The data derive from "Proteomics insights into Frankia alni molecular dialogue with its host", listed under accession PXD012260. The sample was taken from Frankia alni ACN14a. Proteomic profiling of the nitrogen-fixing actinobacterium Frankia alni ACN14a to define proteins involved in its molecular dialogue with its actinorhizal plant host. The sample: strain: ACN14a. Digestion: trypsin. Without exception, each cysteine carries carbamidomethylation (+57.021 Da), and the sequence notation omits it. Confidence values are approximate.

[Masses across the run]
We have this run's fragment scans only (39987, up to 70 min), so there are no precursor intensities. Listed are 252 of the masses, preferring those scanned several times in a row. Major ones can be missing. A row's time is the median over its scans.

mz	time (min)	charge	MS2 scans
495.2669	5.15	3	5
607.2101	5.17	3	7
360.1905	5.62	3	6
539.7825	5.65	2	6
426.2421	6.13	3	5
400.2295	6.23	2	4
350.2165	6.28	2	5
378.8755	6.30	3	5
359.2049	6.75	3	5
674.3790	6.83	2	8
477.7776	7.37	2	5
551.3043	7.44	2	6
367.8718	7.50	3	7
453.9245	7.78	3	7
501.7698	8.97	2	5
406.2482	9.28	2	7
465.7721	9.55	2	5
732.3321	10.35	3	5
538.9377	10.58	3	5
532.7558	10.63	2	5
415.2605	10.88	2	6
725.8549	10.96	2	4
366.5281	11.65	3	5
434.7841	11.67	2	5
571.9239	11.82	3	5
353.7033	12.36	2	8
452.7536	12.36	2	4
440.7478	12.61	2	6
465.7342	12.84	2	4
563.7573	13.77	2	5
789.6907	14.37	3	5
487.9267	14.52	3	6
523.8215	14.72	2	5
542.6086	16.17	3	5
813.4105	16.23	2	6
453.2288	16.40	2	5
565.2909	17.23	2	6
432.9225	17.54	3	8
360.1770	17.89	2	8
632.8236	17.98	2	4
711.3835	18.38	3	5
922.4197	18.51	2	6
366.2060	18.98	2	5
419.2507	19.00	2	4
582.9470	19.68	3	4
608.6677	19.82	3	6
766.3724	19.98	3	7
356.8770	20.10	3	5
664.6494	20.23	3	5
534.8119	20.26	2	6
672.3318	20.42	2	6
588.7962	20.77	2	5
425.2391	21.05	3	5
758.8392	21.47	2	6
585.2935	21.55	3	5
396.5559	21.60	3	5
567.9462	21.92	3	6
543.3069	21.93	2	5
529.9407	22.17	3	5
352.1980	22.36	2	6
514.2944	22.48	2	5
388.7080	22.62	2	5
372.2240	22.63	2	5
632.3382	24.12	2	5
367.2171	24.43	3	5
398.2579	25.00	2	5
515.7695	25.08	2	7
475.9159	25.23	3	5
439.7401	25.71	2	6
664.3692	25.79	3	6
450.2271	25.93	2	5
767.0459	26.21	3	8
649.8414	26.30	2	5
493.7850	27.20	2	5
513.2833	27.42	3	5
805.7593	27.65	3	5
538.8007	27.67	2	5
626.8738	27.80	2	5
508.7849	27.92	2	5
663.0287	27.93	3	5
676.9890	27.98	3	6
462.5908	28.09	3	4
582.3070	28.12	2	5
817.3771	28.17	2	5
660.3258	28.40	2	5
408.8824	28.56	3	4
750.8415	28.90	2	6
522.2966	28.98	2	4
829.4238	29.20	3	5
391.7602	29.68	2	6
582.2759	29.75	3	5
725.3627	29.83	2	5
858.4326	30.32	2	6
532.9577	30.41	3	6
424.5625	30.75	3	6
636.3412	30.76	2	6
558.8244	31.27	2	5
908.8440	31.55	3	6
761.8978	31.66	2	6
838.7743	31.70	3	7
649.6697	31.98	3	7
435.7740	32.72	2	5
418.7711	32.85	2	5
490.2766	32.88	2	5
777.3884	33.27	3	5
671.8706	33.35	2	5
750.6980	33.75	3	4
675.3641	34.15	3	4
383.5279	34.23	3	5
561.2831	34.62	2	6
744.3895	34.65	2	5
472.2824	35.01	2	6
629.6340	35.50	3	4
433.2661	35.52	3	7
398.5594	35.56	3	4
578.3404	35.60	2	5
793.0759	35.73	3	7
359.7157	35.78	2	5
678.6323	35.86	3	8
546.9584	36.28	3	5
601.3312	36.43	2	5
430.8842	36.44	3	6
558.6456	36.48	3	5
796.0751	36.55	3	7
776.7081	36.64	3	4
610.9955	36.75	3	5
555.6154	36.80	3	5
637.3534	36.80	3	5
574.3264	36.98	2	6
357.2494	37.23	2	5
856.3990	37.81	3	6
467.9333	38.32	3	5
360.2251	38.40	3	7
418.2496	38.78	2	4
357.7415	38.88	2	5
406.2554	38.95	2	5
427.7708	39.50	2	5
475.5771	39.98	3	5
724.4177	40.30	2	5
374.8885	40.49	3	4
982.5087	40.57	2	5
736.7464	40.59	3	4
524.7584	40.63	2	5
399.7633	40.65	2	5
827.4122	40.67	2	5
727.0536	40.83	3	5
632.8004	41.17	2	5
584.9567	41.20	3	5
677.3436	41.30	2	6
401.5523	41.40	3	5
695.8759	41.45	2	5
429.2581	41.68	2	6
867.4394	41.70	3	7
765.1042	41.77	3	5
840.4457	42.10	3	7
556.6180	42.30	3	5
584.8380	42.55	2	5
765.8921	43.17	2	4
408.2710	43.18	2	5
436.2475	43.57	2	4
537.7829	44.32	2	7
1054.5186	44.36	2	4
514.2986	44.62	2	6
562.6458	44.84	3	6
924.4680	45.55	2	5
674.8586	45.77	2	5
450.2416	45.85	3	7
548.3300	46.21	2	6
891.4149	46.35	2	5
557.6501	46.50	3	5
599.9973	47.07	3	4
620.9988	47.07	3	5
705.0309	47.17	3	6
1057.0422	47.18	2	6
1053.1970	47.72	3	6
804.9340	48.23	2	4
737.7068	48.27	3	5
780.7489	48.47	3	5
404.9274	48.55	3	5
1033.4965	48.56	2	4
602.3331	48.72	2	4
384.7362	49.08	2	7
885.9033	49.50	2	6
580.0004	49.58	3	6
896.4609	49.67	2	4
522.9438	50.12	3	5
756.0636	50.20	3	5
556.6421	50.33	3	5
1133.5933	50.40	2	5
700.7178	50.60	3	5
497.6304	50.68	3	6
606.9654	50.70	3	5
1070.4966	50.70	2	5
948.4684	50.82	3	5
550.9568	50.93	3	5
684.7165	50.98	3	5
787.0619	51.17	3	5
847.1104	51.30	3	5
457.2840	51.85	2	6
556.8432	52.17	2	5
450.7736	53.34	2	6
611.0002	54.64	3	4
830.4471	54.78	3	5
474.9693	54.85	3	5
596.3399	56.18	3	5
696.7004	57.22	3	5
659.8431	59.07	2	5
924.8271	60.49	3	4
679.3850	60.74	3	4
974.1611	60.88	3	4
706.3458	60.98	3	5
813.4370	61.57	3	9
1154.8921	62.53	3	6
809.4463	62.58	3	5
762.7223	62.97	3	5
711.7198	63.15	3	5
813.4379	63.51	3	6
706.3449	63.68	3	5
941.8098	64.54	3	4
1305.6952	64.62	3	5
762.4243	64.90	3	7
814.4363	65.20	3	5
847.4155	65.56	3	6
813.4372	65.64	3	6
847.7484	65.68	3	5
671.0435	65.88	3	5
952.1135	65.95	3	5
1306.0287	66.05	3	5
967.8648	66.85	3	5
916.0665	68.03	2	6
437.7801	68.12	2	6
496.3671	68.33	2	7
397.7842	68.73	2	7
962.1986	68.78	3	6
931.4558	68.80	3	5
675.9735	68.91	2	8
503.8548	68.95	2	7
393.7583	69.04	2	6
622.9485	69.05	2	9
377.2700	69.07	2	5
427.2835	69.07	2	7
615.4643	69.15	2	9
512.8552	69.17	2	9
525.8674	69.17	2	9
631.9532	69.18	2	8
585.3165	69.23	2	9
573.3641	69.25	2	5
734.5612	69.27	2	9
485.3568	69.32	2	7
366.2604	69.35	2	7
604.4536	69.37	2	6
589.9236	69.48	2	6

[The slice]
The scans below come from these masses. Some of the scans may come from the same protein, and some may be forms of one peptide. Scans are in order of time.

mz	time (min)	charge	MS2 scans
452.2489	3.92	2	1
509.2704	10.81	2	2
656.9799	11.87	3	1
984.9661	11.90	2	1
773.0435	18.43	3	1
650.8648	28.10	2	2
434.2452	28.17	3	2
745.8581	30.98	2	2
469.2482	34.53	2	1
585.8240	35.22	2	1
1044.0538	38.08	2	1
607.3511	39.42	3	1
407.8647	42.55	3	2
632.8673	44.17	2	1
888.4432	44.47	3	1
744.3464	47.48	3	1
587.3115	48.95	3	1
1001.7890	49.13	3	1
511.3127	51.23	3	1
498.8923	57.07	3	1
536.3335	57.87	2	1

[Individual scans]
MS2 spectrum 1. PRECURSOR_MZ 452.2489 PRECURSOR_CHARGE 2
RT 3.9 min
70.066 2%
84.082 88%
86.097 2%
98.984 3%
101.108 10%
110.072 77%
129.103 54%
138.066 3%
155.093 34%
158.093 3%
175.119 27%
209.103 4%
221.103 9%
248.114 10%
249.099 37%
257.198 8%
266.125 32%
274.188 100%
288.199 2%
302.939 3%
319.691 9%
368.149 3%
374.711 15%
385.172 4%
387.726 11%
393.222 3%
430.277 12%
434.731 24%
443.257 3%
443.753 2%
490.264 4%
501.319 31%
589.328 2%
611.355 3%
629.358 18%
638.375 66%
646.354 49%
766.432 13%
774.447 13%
Fragment assignments:
mz,ion
175.119,y1 +R
430.277,y4 +ALA
501.319,y5 +A
638.375,y6 +H
319.691,y6++
766.432,y7 +Q
266.125,b2 +HQ
158.093,y1-NH3
248.114,b2-H2O
249.099,b2-NH3
385.172,b3-H2O
209.103,internal-HA
393.222,internal-HAAL
86.097,immonium L/I
110.072,immonium H
Shortlist:
1) HQHAALAR | 0.99
Probably mixed in: KKGVTDVR/2 at m/z 451.77, with b2 257.198, y2 274.188, y4 490.264, y5 589.328, b6 629.358, y6 646.354, y7 774.447

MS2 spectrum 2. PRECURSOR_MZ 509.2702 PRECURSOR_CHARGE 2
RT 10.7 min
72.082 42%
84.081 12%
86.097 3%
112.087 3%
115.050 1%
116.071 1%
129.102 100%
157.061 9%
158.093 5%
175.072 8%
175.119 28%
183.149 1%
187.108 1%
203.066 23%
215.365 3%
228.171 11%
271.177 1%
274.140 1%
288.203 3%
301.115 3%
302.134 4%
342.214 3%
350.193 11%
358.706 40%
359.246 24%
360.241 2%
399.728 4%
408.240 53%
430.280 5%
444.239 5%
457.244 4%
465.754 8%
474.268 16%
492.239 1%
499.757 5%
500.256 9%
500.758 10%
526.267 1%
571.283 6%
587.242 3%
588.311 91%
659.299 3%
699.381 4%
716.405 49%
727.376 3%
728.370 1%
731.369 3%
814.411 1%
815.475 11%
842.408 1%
Fragment assignments:
mz,ion
175.119,y1 +R
288.203,y2 +L
474.268,y4 +DA
588.311,y5 +N
716.405,y6 +K
358.706,y6++
815.475,y7 +V
408.240,y7++
465.754,y8++ +D
203.066,b2 +SD
302.134,b3 +V
659.299,b6 +KND
158.093,y1-NH3
271.177,y2-NH3
342.214,y3-NH3
457.244,y4-NH3
571.283,y5-NH3
699.381,y6-NH3
350.193,y6-NH3++
399.728,y7-NH3++
526.267,b5-H2O
175.072,a2
274.140,a3
500.758,p-NH3++
228.171,internal-VK
301.115,internal-NDA
72.082,immonium V
84.081,immonium K-NH3
86.097,immonium L/I
112.087,immonium R-NH3
Shortlist:
1) SDVKNDALR | 0.99

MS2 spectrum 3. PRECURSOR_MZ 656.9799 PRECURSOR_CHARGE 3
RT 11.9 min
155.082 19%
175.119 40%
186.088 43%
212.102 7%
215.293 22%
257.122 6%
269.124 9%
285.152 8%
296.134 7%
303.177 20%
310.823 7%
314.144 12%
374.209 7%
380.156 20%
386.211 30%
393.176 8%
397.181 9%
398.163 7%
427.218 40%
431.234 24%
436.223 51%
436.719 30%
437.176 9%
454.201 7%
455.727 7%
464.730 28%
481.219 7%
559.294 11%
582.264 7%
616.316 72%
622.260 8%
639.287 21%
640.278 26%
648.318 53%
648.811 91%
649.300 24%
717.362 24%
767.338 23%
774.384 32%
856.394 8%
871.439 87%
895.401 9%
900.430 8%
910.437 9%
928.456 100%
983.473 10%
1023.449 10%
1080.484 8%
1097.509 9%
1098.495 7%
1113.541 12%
Fragment assignments:
mz,ion
175.119,y1 +R
303.177,y3 +GA
374.209,y4 +A
431.234,y5 +G
559.294,y6 +Q
616.316,y7 +G
717.362,y8 +T
774.384,y9 +G
871.439,y10 +P
436.223,y10++
928.456,y11 +G
464.730,y11++
1113.541,y13 +GQ
186.088,b2 +QG
257.122,b3 +A
314.144,b4 +G
856.394,b11
1098.495,b14 +GQG
427.218,y10-H2O++
910.437,y11-H2O
455.727,y11-H2O++
296.134,b4-H2O
397.181,b5-H2O
398.163,b5-NH3
454.201,b6-H2O
582.264,b7-H2O
639.287,b8-H2O
640.278,b8-NH3
767.338,b10-H2O
895.401,b12-H2O
1023.449,b13-H2O
1080.484,b14-H2O
155.082,internal-GP
212.102,internal-GPG
Shortlist:
1) QGAGTGQGAGAGQGPGTGQGAGAR | 0.99

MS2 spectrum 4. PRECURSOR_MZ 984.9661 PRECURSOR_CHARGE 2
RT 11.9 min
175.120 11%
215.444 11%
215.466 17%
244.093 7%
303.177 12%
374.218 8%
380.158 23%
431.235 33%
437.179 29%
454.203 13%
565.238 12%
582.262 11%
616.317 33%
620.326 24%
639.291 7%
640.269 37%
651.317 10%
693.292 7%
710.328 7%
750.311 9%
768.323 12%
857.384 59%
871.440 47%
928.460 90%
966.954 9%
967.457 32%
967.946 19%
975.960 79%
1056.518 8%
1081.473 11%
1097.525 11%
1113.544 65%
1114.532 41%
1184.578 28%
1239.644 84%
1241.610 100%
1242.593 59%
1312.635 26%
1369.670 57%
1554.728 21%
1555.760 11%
The same neutral mass as scan 3, in a different charge state and at about the same time. Shared peaks include scan 3's y1, y3, y4, y5, y7, y10, y11 and y13.
Fragment assignments:
mz,ion
175.120,y1 +R
303.177,y3 +GA
374.218,y4 +A
431.235,y5 +G
616.317,y7 +GQ
871.440,y10 +PGT
928.460,y11 +G
1056.518,y12 +Q
1113.544,y13 +G
1184.578,y14 +A
1241.610,y15 +G
1312.635,y16 +A
1369.670,y17 +G
1554.728,y19 +GQ
454.203,b6-H2O
582.262,b7-H2O
639.291,b8-H2O
640.269,b8-NH3
710.328,b9-H2O
768.323,b10-NH3
1081.473,b14-NH3
975.960,p-H2O++
Shortlist:
1) QGAGTGQGAGAGQGPGTGQGAGAR | 0.99

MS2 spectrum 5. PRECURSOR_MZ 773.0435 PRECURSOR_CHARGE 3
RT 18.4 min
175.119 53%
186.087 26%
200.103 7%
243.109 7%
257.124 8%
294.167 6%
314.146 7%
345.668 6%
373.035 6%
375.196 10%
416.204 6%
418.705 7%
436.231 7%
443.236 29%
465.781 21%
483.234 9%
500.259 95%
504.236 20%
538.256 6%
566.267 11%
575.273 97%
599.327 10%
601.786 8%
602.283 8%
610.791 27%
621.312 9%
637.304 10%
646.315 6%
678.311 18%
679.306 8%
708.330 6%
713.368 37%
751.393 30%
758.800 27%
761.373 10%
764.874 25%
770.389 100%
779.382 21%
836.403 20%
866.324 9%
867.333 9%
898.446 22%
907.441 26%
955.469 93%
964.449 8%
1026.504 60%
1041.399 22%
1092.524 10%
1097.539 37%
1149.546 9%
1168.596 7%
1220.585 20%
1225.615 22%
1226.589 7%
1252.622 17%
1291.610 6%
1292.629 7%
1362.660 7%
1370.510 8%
Fragment assignments:
mz,ion
175.119,y1 +R
443.236,y5
500.259,y6 +G
599.327,y7 +V
713.368,y9 +GG
770.389,y10 +G
898.446,y11 +Q
955.469,y12 +G
1026.504,y13 +A
1097.539,y14 +A
1168.596,y15 +A
1225.615,y16 +G
436.231,b5
621.312,b7 +GQ
708.330,b8 +S
779.382,b9 +A
836.403,b10 +G
418.705,b10++
907.441,b11 +A
964.449,b12 +G
1092.524,b13 +Q
1149.546,b14 +G
575.273,b14++
1220.585,b15 +A
610.791,b15++
1291.610,b16 +A
646.315,b16++
1362.660,b17 +A
483.234,y6-NH3
345.668,b8-H2O++
761.373,b9-H2O
538.256,b13-NH3++
566.267,b14-H2O++
601.786,b15-H2O++
602.283,b15-NH3++
637.304,b16-H2O++
186.087,internal-GQ
200.103,internal-AGA
243.109,internal-GQG
257.124,internal-AGQ
314.146,internal-GAGQ
Shortlist:
1) HGLGAGQSAGAGQGAAAGQGGGVGPGGGR | 0.99

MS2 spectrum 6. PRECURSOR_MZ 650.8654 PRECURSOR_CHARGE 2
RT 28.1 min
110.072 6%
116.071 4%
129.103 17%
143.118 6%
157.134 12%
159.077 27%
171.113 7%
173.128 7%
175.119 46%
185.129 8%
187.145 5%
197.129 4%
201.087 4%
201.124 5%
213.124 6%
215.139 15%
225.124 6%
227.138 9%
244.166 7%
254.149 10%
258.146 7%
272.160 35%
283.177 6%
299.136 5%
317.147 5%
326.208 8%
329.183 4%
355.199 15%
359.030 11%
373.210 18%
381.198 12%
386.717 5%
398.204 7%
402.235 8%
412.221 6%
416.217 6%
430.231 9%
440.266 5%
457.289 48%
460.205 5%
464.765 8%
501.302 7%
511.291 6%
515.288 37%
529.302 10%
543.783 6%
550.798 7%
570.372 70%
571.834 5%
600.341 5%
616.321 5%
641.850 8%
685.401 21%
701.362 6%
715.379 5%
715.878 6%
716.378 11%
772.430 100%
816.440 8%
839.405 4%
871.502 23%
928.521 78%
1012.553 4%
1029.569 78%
Fragment assignments:
mz,ion
175.119,y1 +R
457.289,y4 +PGK
570.372,y5 +L
685.401,y6 +D
772.430,y7 +S
386.717,y7++
871.502,y8 +V
928.521,y9 +G
464.765,y9++
1029.569,y10 +T
515.288,y10++
571.834,y11++ +I
600.341,y12++ +G
159.077,b2 +TG
272.160,b3 +I
373.210,b4 +T
430.231,b5 +G
529.302,b6 +V
440.266,y4-NH3
1012.553,y10-NH3
254.149,b3-H2O
355.199,b4-H2O
412.221,b5-H2O
511.291,b6-H2O
244.166,a3
402.235,a5
501.302,a6
143.118,internal-GI-CO
171.113,internal-GI
187.145,internal-IT-CO
197.129,internal-IT-H2O
215.139,internal-IT
258.146,internal-TGV
283.177,internal-PGK
329.183,internal-GITG
Shortlist:
1) TGITGVSDLPGKR | 0.99

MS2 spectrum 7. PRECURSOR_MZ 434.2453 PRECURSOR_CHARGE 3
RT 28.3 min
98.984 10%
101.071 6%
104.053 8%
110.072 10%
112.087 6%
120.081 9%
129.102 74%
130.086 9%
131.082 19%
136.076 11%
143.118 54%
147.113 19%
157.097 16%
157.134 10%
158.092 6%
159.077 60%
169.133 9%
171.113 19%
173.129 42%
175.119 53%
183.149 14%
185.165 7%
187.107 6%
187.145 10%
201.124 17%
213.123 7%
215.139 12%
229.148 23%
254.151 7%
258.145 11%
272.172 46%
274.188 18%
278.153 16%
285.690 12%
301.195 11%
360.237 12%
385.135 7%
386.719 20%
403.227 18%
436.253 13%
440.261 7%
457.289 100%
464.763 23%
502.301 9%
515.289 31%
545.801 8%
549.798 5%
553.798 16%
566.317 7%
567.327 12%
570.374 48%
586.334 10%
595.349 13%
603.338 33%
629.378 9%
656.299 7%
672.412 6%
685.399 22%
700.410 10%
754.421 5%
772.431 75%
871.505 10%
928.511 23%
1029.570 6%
The same neutral mass as scan 6, at another charge and at about the same time. The peaks in common include scan 6's y5, y6, y7, y7++, y8, y9++, y10 and y10++.
Fragment assignments:
mz,ion
175.119,y1 +R
360.237,y3 +GK
457.289,y4 +P
229.148,y4++
570.374,y5 +L
285.690,y5++
685.399,y6 +D
772.431,y7 +S
386.719,y7++
871.505,y8 +V
436.253,y8++
464.763,y9++ +G
1029.570,y10 +T
515.289,y10++
159.077,b2 +TG
158.092,y1-NH3
440.261,y4-NH3
754.421,y7-H2O
254.151,b3-H2O
131.082,a2
129.102,internal-GV-CO
143.118,internal-GI-CO
157.097,internal-GV
171.113,internal-GI
187.107,internal-VS
187.145,internal-IT-CO
215.139,internal-IT
258.145,internal-TGV
112.087,immonium R-NH3
Shortlist:
1) TGITGVSDLPGKR | 0.99

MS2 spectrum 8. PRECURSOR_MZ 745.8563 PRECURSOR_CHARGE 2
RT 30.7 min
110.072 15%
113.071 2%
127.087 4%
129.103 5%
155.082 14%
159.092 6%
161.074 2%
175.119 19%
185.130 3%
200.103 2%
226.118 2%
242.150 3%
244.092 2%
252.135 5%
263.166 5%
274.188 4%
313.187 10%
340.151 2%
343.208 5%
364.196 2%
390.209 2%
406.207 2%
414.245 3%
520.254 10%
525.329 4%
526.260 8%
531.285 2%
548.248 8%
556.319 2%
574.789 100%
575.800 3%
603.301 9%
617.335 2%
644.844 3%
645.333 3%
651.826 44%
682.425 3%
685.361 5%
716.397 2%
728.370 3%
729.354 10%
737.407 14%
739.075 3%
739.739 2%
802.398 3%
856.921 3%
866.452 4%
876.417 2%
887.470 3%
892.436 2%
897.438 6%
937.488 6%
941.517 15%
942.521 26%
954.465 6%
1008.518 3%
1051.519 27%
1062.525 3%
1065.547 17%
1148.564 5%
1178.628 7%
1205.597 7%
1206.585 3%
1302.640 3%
Fragment assignments:
mz,ion
175.119,y1 +R
343.208,y3 +PA
414.245,y4 +A
556.319,y6 +AA
685.361,y7 +E
897.438,y9 +PD
954.465,y10 +G
1051.519,y11 +P
526.260,y11++
1148.564,y12 +P
574.789,y12++
1205.597,y13 +G
603.301,y13++
1302.640,y14 +P
651.826,y14++
161.074,a2
127.087,internal-PG-CO
155.082,internal-PG
252.135,internal-PGP
406.207,internal-PGPPG
Shortlist:
1) GMPGPPGPDEAAAPAR | 0.99

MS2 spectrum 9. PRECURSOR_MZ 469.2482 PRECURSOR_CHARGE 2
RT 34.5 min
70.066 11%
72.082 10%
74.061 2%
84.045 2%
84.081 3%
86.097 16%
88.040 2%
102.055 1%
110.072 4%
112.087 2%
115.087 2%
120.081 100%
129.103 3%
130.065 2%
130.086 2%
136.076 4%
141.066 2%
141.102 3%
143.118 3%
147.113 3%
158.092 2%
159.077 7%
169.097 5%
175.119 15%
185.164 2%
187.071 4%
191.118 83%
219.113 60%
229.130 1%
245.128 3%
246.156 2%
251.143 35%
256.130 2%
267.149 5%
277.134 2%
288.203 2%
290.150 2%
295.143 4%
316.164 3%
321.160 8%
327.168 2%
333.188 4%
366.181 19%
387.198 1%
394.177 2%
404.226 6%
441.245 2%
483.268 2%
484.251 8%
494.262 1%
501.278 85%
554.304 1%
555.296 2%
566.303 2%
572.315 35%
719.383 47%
Fragment assignments:
mz,ion
175.119,y1 +R
246.156,y2 +A
333.188,y3 +S
404.226,y4 +A
501.278,y5 +P
251.143,y5++
572.315,y6 +A
719.383,y7 +F
219.113,b2 +AF
366.181,b3 +F
158.092,y1-NH3
229.130,y2-NH3
316.164,y3-NH3
387.198,y4-NH3
483.268,y5-H2O
484.251,y5-NH3
554.304,y6-H2O
191.118,a2
141.066,internal-AS-H2O
141.102,internal-AP-CO
159.077,internal-AS
169.097,internal-AP
256.130,internal-PAS
267.149,internal-FF-CO
295.143,internal-FF
327.168,internal-APAS
70.066,immonium P
112.087,immonium R-NH3
120.081,immonium F
Shortlist:
1) AFFAPASAR | 0.99

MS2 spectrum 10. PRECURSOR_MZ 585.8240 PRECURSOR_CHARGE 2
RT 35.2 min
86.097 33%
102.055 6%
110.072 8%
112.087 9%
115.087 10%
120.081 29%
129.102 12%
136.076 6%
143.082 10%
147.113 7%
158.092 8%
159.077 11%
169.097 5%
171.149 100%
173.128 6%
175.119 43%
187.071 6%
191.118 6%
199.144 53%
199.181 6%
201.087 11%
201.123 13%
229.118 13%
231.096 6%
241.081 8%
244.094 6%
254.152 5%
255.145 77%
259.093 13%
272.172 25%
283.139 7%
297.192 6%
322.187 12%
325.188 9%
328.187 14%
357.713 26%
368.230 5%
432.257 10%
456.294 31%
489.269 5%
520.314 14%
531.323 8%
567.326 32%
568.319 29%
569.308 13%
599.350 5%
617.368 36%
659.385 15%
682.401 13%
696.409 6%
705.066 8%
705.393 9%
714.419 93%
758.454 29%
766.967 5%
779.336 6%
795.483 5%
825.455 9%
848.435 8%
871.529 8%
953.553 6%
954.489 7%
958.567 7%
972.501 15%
Fragment assignments:
mz,ion
147.113,y1 +K
520.314,y4 +PYL
617.368,y5 +P
714.419,y6 +P
357.713,y6++
972.501,y8 +EE
199.144,b2 +VV
328.187,b3 +E
129.102,y1-H2O
825.455,y7-H2O
954.489,y8-H2O
171.149,a2
86.097,immonium L/I
102.055,immonium E
136.076,immonium Y
Shortlist:
1) VVEEPPPYLK | 0.99
Probably mixed in: AAASIVQVGVTR/2 at m/z 586.34, with b2 143.082, y1 175.119, y4 432.257, y5 531.323, y6 659.385, y7 758.454, y9 958.567

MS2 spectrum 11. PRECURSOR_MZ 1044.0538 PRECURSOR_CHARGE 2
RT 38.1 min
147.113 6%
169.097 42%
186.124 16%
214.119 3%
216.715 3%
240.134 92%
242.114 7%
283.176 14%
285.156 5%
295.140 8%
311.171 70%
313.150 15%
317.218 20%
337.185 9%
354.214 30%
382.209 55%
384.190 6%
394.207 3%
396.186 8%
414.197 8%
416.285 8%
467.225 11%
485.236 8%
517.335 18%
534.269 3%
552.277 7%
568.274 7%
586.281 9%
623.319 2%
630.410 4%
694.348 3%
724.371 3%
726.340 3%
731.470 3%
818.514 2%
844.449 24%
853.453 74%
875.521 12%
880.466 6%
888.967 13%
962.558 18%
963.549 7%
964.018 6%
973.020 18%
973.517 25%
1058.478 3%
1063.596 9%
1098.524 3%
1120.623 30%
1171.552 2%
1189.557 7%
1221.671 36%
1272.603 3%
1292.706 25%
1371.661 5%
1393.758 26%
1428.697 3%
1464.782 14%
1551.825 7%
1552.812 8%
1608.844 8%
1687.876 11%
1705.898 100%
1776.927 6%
Fragment assignments:
mz,ion
147.113,y1 +K
317.218,y3 +GI
416.285,y4 +V
517.335,y5 +T
731.470,y7 +TI
875.521,y9 +GS
962.558,y10 +S
1063.596,y11 +T
1120.623,y12 +G
1221.671,y13 +T
1292.706,y14 +A
1393.758,y15 +T
1464.782,y16 +A
1551.825,y17 +S
1608.844,y18 +G
1705.898,y19 +P
853.453,y19++
1776.927,y20 +A
888.967,y20++
973.020,y22++ +PA
240.134,b3 +AAP
311.171,b4 +A
382.209,b5 +A
623.319,b8 +PGS
694.348,b9 +A
1687.876,y19-H2O
844.449,y19-H2O++
880.466,y20-NH3++
964.018,y22-H2O++
283.176,a4
354.214,a5
169.097,internal-AP
242.114,internal-PGS
313.150,internal-APGS
337.185,internal-PAAP
394.207,internal-PAAPG
414.197,internal-PGSAT
485.236,internal-PGSATA
973.517,y22++ 13C
Shortlist:
1) AAPAAPGSATATGTSGSTITVGIK | 0.99

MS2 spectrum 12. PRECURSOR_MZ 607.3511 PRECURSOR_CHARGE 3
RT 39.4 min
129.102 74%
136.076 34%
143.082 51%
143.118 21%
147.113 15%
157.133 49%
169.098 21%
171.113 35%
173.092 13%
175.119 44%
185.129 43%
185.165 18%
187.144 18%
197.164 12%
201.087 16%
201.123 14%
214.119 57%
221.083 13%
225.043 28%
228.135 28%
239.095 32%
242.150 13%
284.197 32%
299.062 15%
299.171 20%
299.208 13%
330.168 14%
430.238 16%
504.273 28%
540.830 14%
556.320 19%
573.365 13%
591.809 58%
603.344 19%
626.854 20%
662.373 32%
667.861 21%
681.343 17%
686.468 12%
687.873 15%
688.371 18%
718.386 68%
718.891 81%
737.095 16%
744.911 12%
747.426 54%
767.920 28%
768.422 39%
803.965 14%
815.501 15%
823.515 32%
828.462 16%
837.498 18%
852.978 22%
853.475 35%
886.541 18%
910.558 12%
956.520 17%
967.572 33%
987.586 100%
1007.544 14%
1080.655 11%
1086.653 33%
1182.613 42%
Fragment assignments:
mz,ion
147.113,y1 +K
823.515,y7
967.572,y9 +GS
1080.655,y10 +L
540.830,y10++
626.854,y12++ +GD
662.373,y13++ +A
747.426,y15++ +GL
803.965,y16++ +I
143.082,b2 +AA
214.119,b3 +A
853.475,b10
129.102,y1-H2O
828.462,b18-H2O++
242.150,internal-AIG
284.197,internal-IGL
299.171,internal-GLAG
Shortlist:
1) AAAIGLAGDLGSPQRPVVK | 0.99
Probably mixed in: KVTAELLTLAR/2 at m/z 607.88, with y1 175.119, y7 815.501, y8 886.541, y9 987.586, y10 1086.653

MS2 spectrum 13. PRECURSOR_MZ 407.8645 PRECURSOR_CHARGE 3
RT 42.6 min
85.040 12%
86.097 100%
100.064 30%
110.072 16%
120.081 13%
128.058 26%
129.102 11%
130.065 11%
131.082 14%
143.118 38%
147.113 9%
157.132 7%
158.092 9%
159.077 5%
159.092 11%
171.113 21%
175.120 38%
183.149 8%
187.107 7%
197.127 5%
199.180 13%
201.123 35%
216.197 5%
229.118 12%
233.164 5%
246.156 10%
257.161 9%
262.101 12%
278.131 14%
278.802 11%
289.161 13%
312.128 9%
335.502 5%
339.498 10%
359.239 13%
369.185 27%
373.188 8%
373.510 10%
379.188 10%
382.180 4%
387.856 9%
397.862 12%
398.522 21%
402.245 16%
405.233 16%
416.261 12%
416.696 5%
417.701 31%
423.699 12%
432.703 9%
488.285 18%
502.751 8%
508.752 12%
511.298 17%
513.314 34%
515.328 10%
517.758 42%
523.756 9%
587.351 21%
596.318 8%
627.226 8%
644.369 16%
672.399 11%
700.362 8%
Fragment assignments: nothing assigned
Shortlist: unknown

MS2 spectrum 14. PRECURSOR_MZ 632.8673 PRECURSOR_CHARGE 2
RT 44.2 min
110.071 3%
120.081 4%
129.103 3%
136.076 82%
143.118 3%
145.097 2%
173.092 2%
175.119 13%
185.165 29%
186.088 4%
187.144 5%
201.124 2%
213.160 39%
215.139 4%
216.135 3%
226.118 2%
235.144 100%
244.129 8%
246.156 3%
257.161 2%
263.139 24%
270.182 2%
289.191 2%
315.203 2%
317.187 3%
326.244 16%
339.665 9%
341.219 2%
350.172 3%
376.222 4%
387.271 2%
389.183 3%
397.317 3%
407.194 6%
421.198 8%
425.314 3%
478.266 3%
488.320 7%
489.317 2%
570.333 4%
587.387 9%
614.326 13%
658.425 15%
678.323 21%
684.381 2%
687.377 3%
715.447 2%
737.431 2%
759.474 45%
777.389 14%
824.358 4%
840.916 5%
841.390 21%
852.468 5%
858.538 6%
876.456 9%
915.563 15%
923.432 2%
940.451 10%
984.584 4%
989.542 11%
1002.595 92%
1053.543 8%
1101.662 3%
Fragment assignments:
mz,ion
175.119,y1 +R
387.271,y3 +LV
488.320,y4 +T
587.387,y5 +V
658.425,y6 +A
759.474,y7 +T
858.538,y8 +V
915.563,y9 +G
1002.595,y10 +S
1101.662,y11 +V
263.139,b2 +YV
350.172,b3 +S
407.194,b4 +G
257.161,y2-NH3
984.584,y10-H2O
389.183,b4-H2O
235.144,a2
145.097,internal-TA-CO
173.092,internal-TA
187.144,internal-TL-CO
201.124,internal-VT
215.139,internal-TL
226.118,internal-VSG-H2O
244.129,internal-VSG
136.076,immonium Y
Shortlist:
1) YVSGVTAVTLVR | 0.99
Probably mixed in: LVLVYPM(+15.99)TTGR/2 at m/z 633.35, with b2 213.160, b3 326.244, b4 425.314, y6 678.323, y7 841.390, y8 940.451, y9 1053.543

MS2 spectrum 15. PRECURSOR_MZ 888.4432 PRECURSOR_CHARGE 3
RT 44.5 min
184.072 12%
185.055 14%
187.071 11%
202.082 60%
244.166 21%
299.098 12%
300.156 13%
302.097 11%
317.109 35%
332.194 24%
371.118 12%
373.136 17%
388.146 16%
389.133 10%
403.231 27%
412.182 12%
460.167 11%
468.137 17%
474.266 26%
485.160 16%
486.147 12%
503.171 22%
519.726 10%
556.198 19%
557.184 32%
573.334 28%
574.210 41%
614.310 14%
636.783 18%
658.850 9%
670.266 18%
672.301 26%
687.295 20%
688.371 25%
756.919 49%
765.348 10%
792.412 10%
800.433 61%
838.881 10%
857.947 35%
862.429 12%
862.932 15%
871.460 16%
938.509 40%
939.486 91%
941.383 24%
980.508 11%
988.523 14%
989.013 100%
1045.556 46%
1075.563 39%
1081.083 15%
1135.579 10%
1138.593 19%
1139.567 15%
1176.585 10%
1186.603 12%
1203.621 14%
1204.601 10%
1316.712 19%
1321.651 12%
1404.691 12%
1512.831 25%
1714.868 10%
Fragment assignments:
mz,ion
332.194,y3 +GQK
403.231,y4 +A
474.266,y5 +A
573.334,y6 +V
688.371,y7 +D
938.509,y9 +HI
1075.563,y10 +H
1203.621,y11 +Q
1316.712,y12 +L
658.850,y12++
1512.831,y14 +PV
756.919,y14++
800.433,y15++ +S
1714.868,y16 +D
857.947,y16++
939.486,y17++ +Y
989.013,y18++ +V
1045.556,y19++ +I
1081.083,y20++ +A
1138.593,y21++ +D
202.082,b2 +NS
317.109,b3 +D
388.146,b4 +A
503.171,b5 +D
574.210,b6 +A
687.295,b7 +I
1186.603,y11-NH3
980.508,y18-NH3++
184.072,b2-H2O
185.055,b2-NH3
299.098,b3-H2O
371.118,b4-NH3
485.160,b5-H2O
486.147,b5-NH3
556.198,b6-H2O
557.184,b6-NH3
670.266,b7-NH3
187.071,internal-DA
300.156,internal-DAI
302.097,internal-DAD
373.136,internal-DADA
389.133,internal-SDAD
Shortlist:
1) NSDADAIVYDSPVLQHHIDVAAGQK | 0.99

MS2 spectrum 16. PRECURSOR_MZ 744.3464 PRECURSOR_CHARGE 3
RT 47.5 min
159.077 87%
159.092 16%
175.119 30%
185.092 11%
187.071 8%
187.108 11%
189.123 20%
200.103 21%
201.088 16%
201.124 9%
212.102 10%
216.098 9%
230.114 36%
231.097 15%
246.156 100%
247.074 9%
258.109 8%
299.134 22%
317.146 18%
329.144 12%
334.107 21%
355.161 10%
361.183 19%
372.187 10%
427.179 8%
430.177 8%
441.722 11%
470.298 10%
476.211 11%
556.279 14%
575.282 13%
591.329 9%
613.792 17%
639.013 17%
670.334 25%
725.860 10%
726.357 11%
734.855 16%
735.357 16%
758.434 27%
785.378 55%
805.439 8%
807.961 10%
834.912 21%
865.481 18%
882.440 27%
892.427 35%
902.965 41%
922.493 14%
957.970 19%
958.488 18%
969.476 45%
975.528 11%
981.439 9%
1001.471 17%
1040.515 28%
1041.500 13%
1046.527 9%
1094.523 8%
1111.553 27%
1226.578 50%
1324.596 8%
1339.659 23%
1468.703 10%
Fragment assignments:
mz,ion
175.119,y1 +R
246.156,y2 +A
361.183,y3 +D
476.211,y4 +D
575.282,y5 +V
882.440,y8 +HGL
441.722,y8++
969.476,y9 +S
1040.515,y10 +A
1111.553,y11 +A
556.279,y11++
1226.578,y12 +D
613.792,y12++
1339.659,y13 +I
670.334,y13++
1468.703,y14 +E
734.855,y14++
785.378,y15++ +T
834.912,y16++ +V
892.427,y17++ +D
1001.471,y19++ +SM
159.077,b2 +TG
230.114,b3 +A
317.146,b4 +S
1094.523,y11-NH3
212.102,b3-H2O
299.134,b4-H2O
430.177,b5-H2O
187.071,internal-DA
201.124,internal-VT
216.098,internal-GAS
231.097,internal-TE
247.074,internal-MD
258.109,internal-DAA
334.107,internal-SMD
735.357,y14++ 13C
Shortlist:
1) TGASMDVTEIDAASHGLVDDAR | 0.99

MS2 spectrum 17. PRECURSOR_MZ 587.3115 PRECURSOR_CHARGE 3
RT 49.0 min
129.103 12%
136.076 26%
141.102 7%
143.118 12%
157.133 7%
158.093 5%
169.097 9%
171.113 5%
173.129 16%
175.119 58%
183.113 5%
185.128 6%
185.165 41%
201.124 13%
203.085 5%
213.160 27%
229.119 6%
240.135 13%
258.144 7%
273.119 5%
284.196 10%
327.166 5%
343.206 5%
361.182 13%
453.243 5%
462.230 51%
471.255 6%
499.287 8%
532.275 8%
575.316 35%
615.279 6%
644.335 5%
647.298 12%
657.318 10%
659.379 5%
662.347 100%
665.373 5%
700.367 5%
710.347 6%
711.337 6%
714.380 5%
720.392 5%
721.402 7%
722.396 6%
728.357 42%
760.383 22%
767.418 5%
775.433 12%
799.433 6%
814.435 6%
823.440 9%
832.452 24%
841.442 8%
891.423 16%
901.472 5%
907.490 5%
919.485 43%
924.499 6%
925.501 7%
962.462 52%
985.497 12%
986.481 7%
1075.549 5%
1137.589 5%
Fragment assignments:
mz,ion
175.119,y1 +R
361.182,y3 +AD
462.230,y4 +T
575.316,y5 +I
662.347,y6 +S
775.433,y7 +I
832.452,y8 +G
919.485,y9 +S
471.255,b4
657.318,b6 +DA
728.357,b7 +A
841.442,b8 +I
985.497,b10 +SG
158.093,y1-NH3
273.119,y2-NH3
644.335,y6-H2O
814.435,y8-H2O
901.472,y9-H2O
453.243,b4-H2O
710.347,b7-H2O
711.337,b7-NH3
700.367,a7
143.118,internal-GI-CO
157.133,internal-AI-CO
171.113,internal-GI
173.129,internal-IS-CO
183.113,internal-IS-H2O
185.128,internal-AI
201.124,internal-IS
229.119,internal-ID
240.135,internal-ISG-H2O
258.144,internal-ISG
Shortlist:
1) DNKIDAAISGISITADR | 0.99
Probably mixed in: VLAMLDEVER/2 at m/z 587.81, with b2 213.160, b3 284.196, y4 532.275, y5 647.298, y6 760.383, y7 891.423, y8 962.462, y9 1075.549

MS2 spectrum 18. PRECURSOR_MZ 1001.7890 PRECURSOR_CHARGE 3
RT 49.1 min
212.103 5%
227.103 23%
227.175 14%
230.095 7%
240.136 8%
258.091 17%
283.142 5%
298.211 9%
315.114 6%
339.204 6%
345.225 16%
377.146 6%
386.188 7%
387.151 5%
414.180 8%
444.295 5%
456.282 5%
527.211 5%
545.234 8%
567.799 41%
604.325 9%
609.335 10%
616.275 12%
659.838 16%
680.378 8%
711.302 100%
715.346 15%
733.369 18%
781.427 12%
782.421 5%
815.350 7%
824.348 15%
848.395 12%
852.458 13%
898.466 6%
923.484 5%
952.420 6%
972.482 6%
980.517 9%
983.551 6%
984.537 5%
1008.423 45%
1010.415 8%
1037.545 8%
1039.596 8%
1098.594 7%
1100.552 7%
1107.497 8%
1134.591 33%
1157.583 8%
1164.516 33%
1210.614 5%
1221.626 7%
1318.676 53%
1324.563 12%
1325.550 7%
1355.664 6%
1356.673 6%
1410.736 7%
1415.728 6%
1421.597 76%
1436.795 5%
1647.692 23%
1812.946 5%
Fragment assignments:
mz,ion
345.225,y3 +GIR
444.295,y4 +V
604.325,y5 +C
733.369,y6 +E
848.395,y7 +D
1008.423,y8 +C
1107.497,y9 +V
1164.516,y10 +G
1421.597,y12 +PC
711.302,y12++
1647.692,y14 +PE
824.348,y14++
227.175,b2 +IL
298.211,b3 +A
456.282,b5 +AS
972.482,b9
1100.552,b10 +Q
1355.664,b13 +GPT
815.350,y14-H2O++
227.103,internal-PE
230.095,internal-PC-CO
258.091,internal-PC
283.142,internal-QGP
315.114,internal-PCG
414.180,internal-PCGV
1356.673,b13 13C
Shortlist:
1) ILAASLNCEQGPTPEPCGVCDECVGIR selected as M+1 | 0.99

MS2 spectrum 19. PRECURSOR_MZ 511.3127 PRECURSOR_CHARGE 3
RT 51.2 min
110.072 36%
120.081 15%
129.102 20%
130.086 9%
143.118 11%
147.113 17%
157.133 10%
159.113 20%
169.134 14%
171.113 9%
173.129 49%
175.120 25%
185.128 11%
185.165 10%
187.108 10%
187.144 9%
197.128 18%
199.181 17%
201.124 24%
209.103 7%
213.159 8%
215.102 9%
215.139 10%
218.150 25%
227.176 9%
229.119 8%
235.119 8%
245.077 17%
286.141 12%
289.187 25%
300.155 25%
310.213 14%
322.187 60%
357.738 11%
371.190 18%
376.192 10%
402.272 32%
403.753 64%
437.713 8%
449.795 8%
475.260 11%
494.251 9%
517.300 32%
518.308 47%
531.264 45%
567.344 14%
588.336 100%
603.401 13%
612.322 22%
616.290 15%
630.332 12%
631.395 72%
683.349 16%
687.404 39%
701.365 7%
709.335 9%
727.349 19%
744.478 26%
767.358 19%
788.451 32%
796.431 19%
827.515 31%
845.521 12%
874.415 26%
Fragment assignments:
mz,ion
147.113,y1 +K
218.150,y2 +A
289.187,y3 +A
402.272,y4 +L
517.300,y5 +D
588.336,y6 +A
687.404,y7 +V
788.451,y8 +T
185.128,b2 +IA
322.187,b3 +H
518.308,b5 +PV
631.395,b6 +L
744.478,b7 +L
845.521,b8 +T
129.102,y1-H2O
130.086,y1-NH3
201.124,y2-NH3
827.515,b8-H2O
157.133,a2
603.401,a6
143.118,internal-VA-CO
169.134,internal-PV-CO
171.113,internal-VA
185.165,internal-VL-CO
187.144,internal-LT-CO
197.128,internal-PV
199.181,internal-LL-CO
209.103,internal-AH
213.159,internal-VL
215.139,internal-LT
227.176,internal-LL
229.119,internal-DL
235.119,internal-HP
286.141,internal-VAD
300.155,internal-ADL
310.213,internal-PVL
371.190,internal-ADLA
110.072,immonium H
Shortlist:
1) IAHPVLLTVADLAAK | 0.99

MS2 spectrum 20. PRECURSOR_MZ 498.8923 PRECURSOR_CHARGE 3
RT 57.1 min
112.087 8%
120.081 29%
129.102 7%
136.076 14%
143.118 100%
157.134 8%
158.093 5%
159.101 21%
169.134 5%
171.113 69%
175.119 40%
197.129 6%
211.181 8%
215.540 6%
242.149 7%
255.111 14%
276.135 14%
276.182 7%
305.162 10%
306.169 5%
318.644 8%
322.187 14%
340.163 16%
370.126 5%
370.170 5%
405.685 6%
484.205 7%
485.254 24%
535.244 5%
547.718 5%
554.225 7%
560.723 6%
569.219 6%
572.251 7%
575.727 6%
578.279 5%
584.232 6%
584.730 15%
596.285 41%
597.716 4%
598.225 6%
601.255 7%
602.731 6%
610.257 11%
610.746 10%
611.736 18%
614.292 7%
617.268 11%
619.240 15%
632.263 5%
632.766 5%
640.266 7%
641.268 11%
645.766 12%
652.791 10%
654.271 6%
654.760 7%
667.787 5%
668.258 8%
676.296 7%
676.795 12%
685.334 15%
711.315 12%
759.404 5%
Fragment assignments: nothing assigned
Shortlist: no peptide assigned

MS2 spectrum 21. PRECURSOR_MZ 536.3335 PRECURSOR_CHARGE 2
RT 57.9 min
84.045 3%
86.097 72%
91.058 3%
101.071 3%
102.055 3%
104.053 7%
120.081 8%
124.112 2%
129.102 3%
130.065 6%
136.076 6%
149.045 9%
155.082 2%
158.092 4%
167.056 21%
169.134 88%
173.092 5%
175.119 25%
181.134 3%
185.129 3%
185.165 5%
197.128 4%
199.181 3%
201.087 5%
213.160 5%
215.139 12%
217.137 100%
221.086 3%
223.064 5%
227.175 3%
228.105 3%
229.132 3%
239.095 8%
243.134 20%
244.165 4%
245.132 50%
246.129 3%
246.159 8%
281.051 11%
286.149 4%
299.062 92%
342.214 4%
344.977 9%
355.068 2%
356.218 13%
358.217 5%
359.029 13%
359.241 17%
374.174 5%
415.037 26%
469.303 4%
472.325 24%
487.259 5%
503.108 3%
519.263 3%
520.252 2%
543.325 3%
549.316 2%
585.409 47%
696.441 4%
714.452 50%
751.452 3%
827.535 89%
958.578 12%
Fragment assignments:
mz,ion
175.119,y1 +R
246.159,y2 +A
359.241,y3 +L
472.325,y4 +I
585.409,y5 +L
714.452,y6 +E
827.535,y7 +L
958.578,y8 +M
245.132,b2 +LM
358.217,b3 +L
487.259,b4 +E
158.092,y1-NH3
229.132,y2-NH3
342.214,y3-NH3
696.441,y6-H2O
217.137,a2
185.129,internal-LA
199.181,internal-LI-CO
215.139,internal-LE-CO
227.175,internal-LI
243.134,internal-LE
356.218,internal-LEL
374.174,internal-MLE
469.303,internal-LELI
84.045,immonium E-H2O
86.097,immonium L/I
102.055,immonium E
104.053,immonium M
Shortlist:
1) LMLELILAR | 0.99

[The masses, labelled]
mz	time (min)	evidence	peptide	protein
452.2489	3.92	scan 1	HQHAALAR	Oxidoreductase (Q0RKG5)
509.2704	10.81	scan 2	SDVKNDALR	Oxidoreductase molybdopterin-binding domain-containing protein (Q0RNS0)
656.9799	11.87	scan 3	QGAGTGQGAGAGQGPGTGQGAGAR	DNA-directed DNA polymerase (Q0RT17)
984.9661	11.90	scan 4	QGAGTGQGAGAGQGPGTGQGAGAR	DNA-directed DNA polymerase (Q0RT17)
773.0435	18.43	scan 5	HGLGAGQSAGAGQGAAAGQGGGVGPGGGR	DNA-directed DNA polymerase (Q0RT17)
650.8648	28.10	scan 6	TGITGVSDLPGKR	ABC transport system glutamine-binding protein (Q0RL82)
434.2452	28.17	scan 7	TGITGVSDLPGKR	ABC transport system glutamine-binding protein (Q0RL82)
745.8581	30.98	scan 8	GMPGPPGPDEAAAPAR	DNA-directed DNA polymerase (Q0RT17)
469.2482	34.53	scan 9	AFFAPASAR	DNA-directed DNA polymerase (Q0RT17)
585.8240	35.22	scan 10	VVEEPPPYLK	DNA-directed DNA polymerase (Q0RT17)
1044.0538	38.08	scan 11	AAPAAPGSATATGTSGSTITVGIK	ABC transport system glutamine-binding protein (Q0RL82)
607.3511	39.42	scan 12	AAAIGLAGDLGSPQRPVVK	ABC transport system glutamine-binding protein (Q0RL82)
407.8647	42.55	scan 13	unknown	-
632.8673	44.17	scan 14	YVSGVTAVTLVR	Oxidoreductase molybdopterin-binding domain-containing protein (Q0RNS0)
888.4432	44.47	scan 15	NSDADAIVYDSPVLQHHIDVAAGQK	ABC transport system glutamine-binding protein (Q0RL82)
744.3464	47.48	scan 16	TGASMDVTEIDAASHGLVDDAR	DNA-directed DNA polymerase (Q0RT17)
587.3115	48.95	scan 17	DNKIDAAISGISITADR	ABC transport system glutamine-binding protein (Q0RL82)
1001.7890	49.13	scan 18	ILAASLNCEQGPTPEPCGVCDECVGIR selected as M+1	DNA-directed DNA polymerase (Q0RT17)
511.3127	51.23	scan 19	IAHPVLLTVADLAAK	Oxidoreductase molybdopterin-binding domain-containing protein (Q0RNS0)
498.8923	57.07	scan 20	unknown	-
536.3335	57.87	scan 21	LMLELILAR	DNA-directed DNA polymerase (Q0RT17)

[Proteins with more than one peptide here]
- Scans 2, 14 and 19: 3 peptides of Oxidoreductase molybdopterin-binding domain-containing protein (FRAAL2167, Q0RNS0). These scans cover residues 66-80, 119-127 and 185-196 of its 199 residues.
- Scans 3, 4, 5, 8, 9, 10, 16, 18 and 21: 8 peptides of DNA-directed DNA polymerase (FRAAL0612, Q0RT17). These scans cover residues 56-104, 110-118, 141-150, 352-360, 424-439 and 512-564 of its 1016 residues.
- Scans 6, 7, 11, 12, 15 and 17: 5 peptides of ABC transport system glutamine-binding protein (FRAAL3079, Q0RL82). These scans cover residues 32-55, 105-121, 202-220, 252-264 and 299-323 of its 375 residues.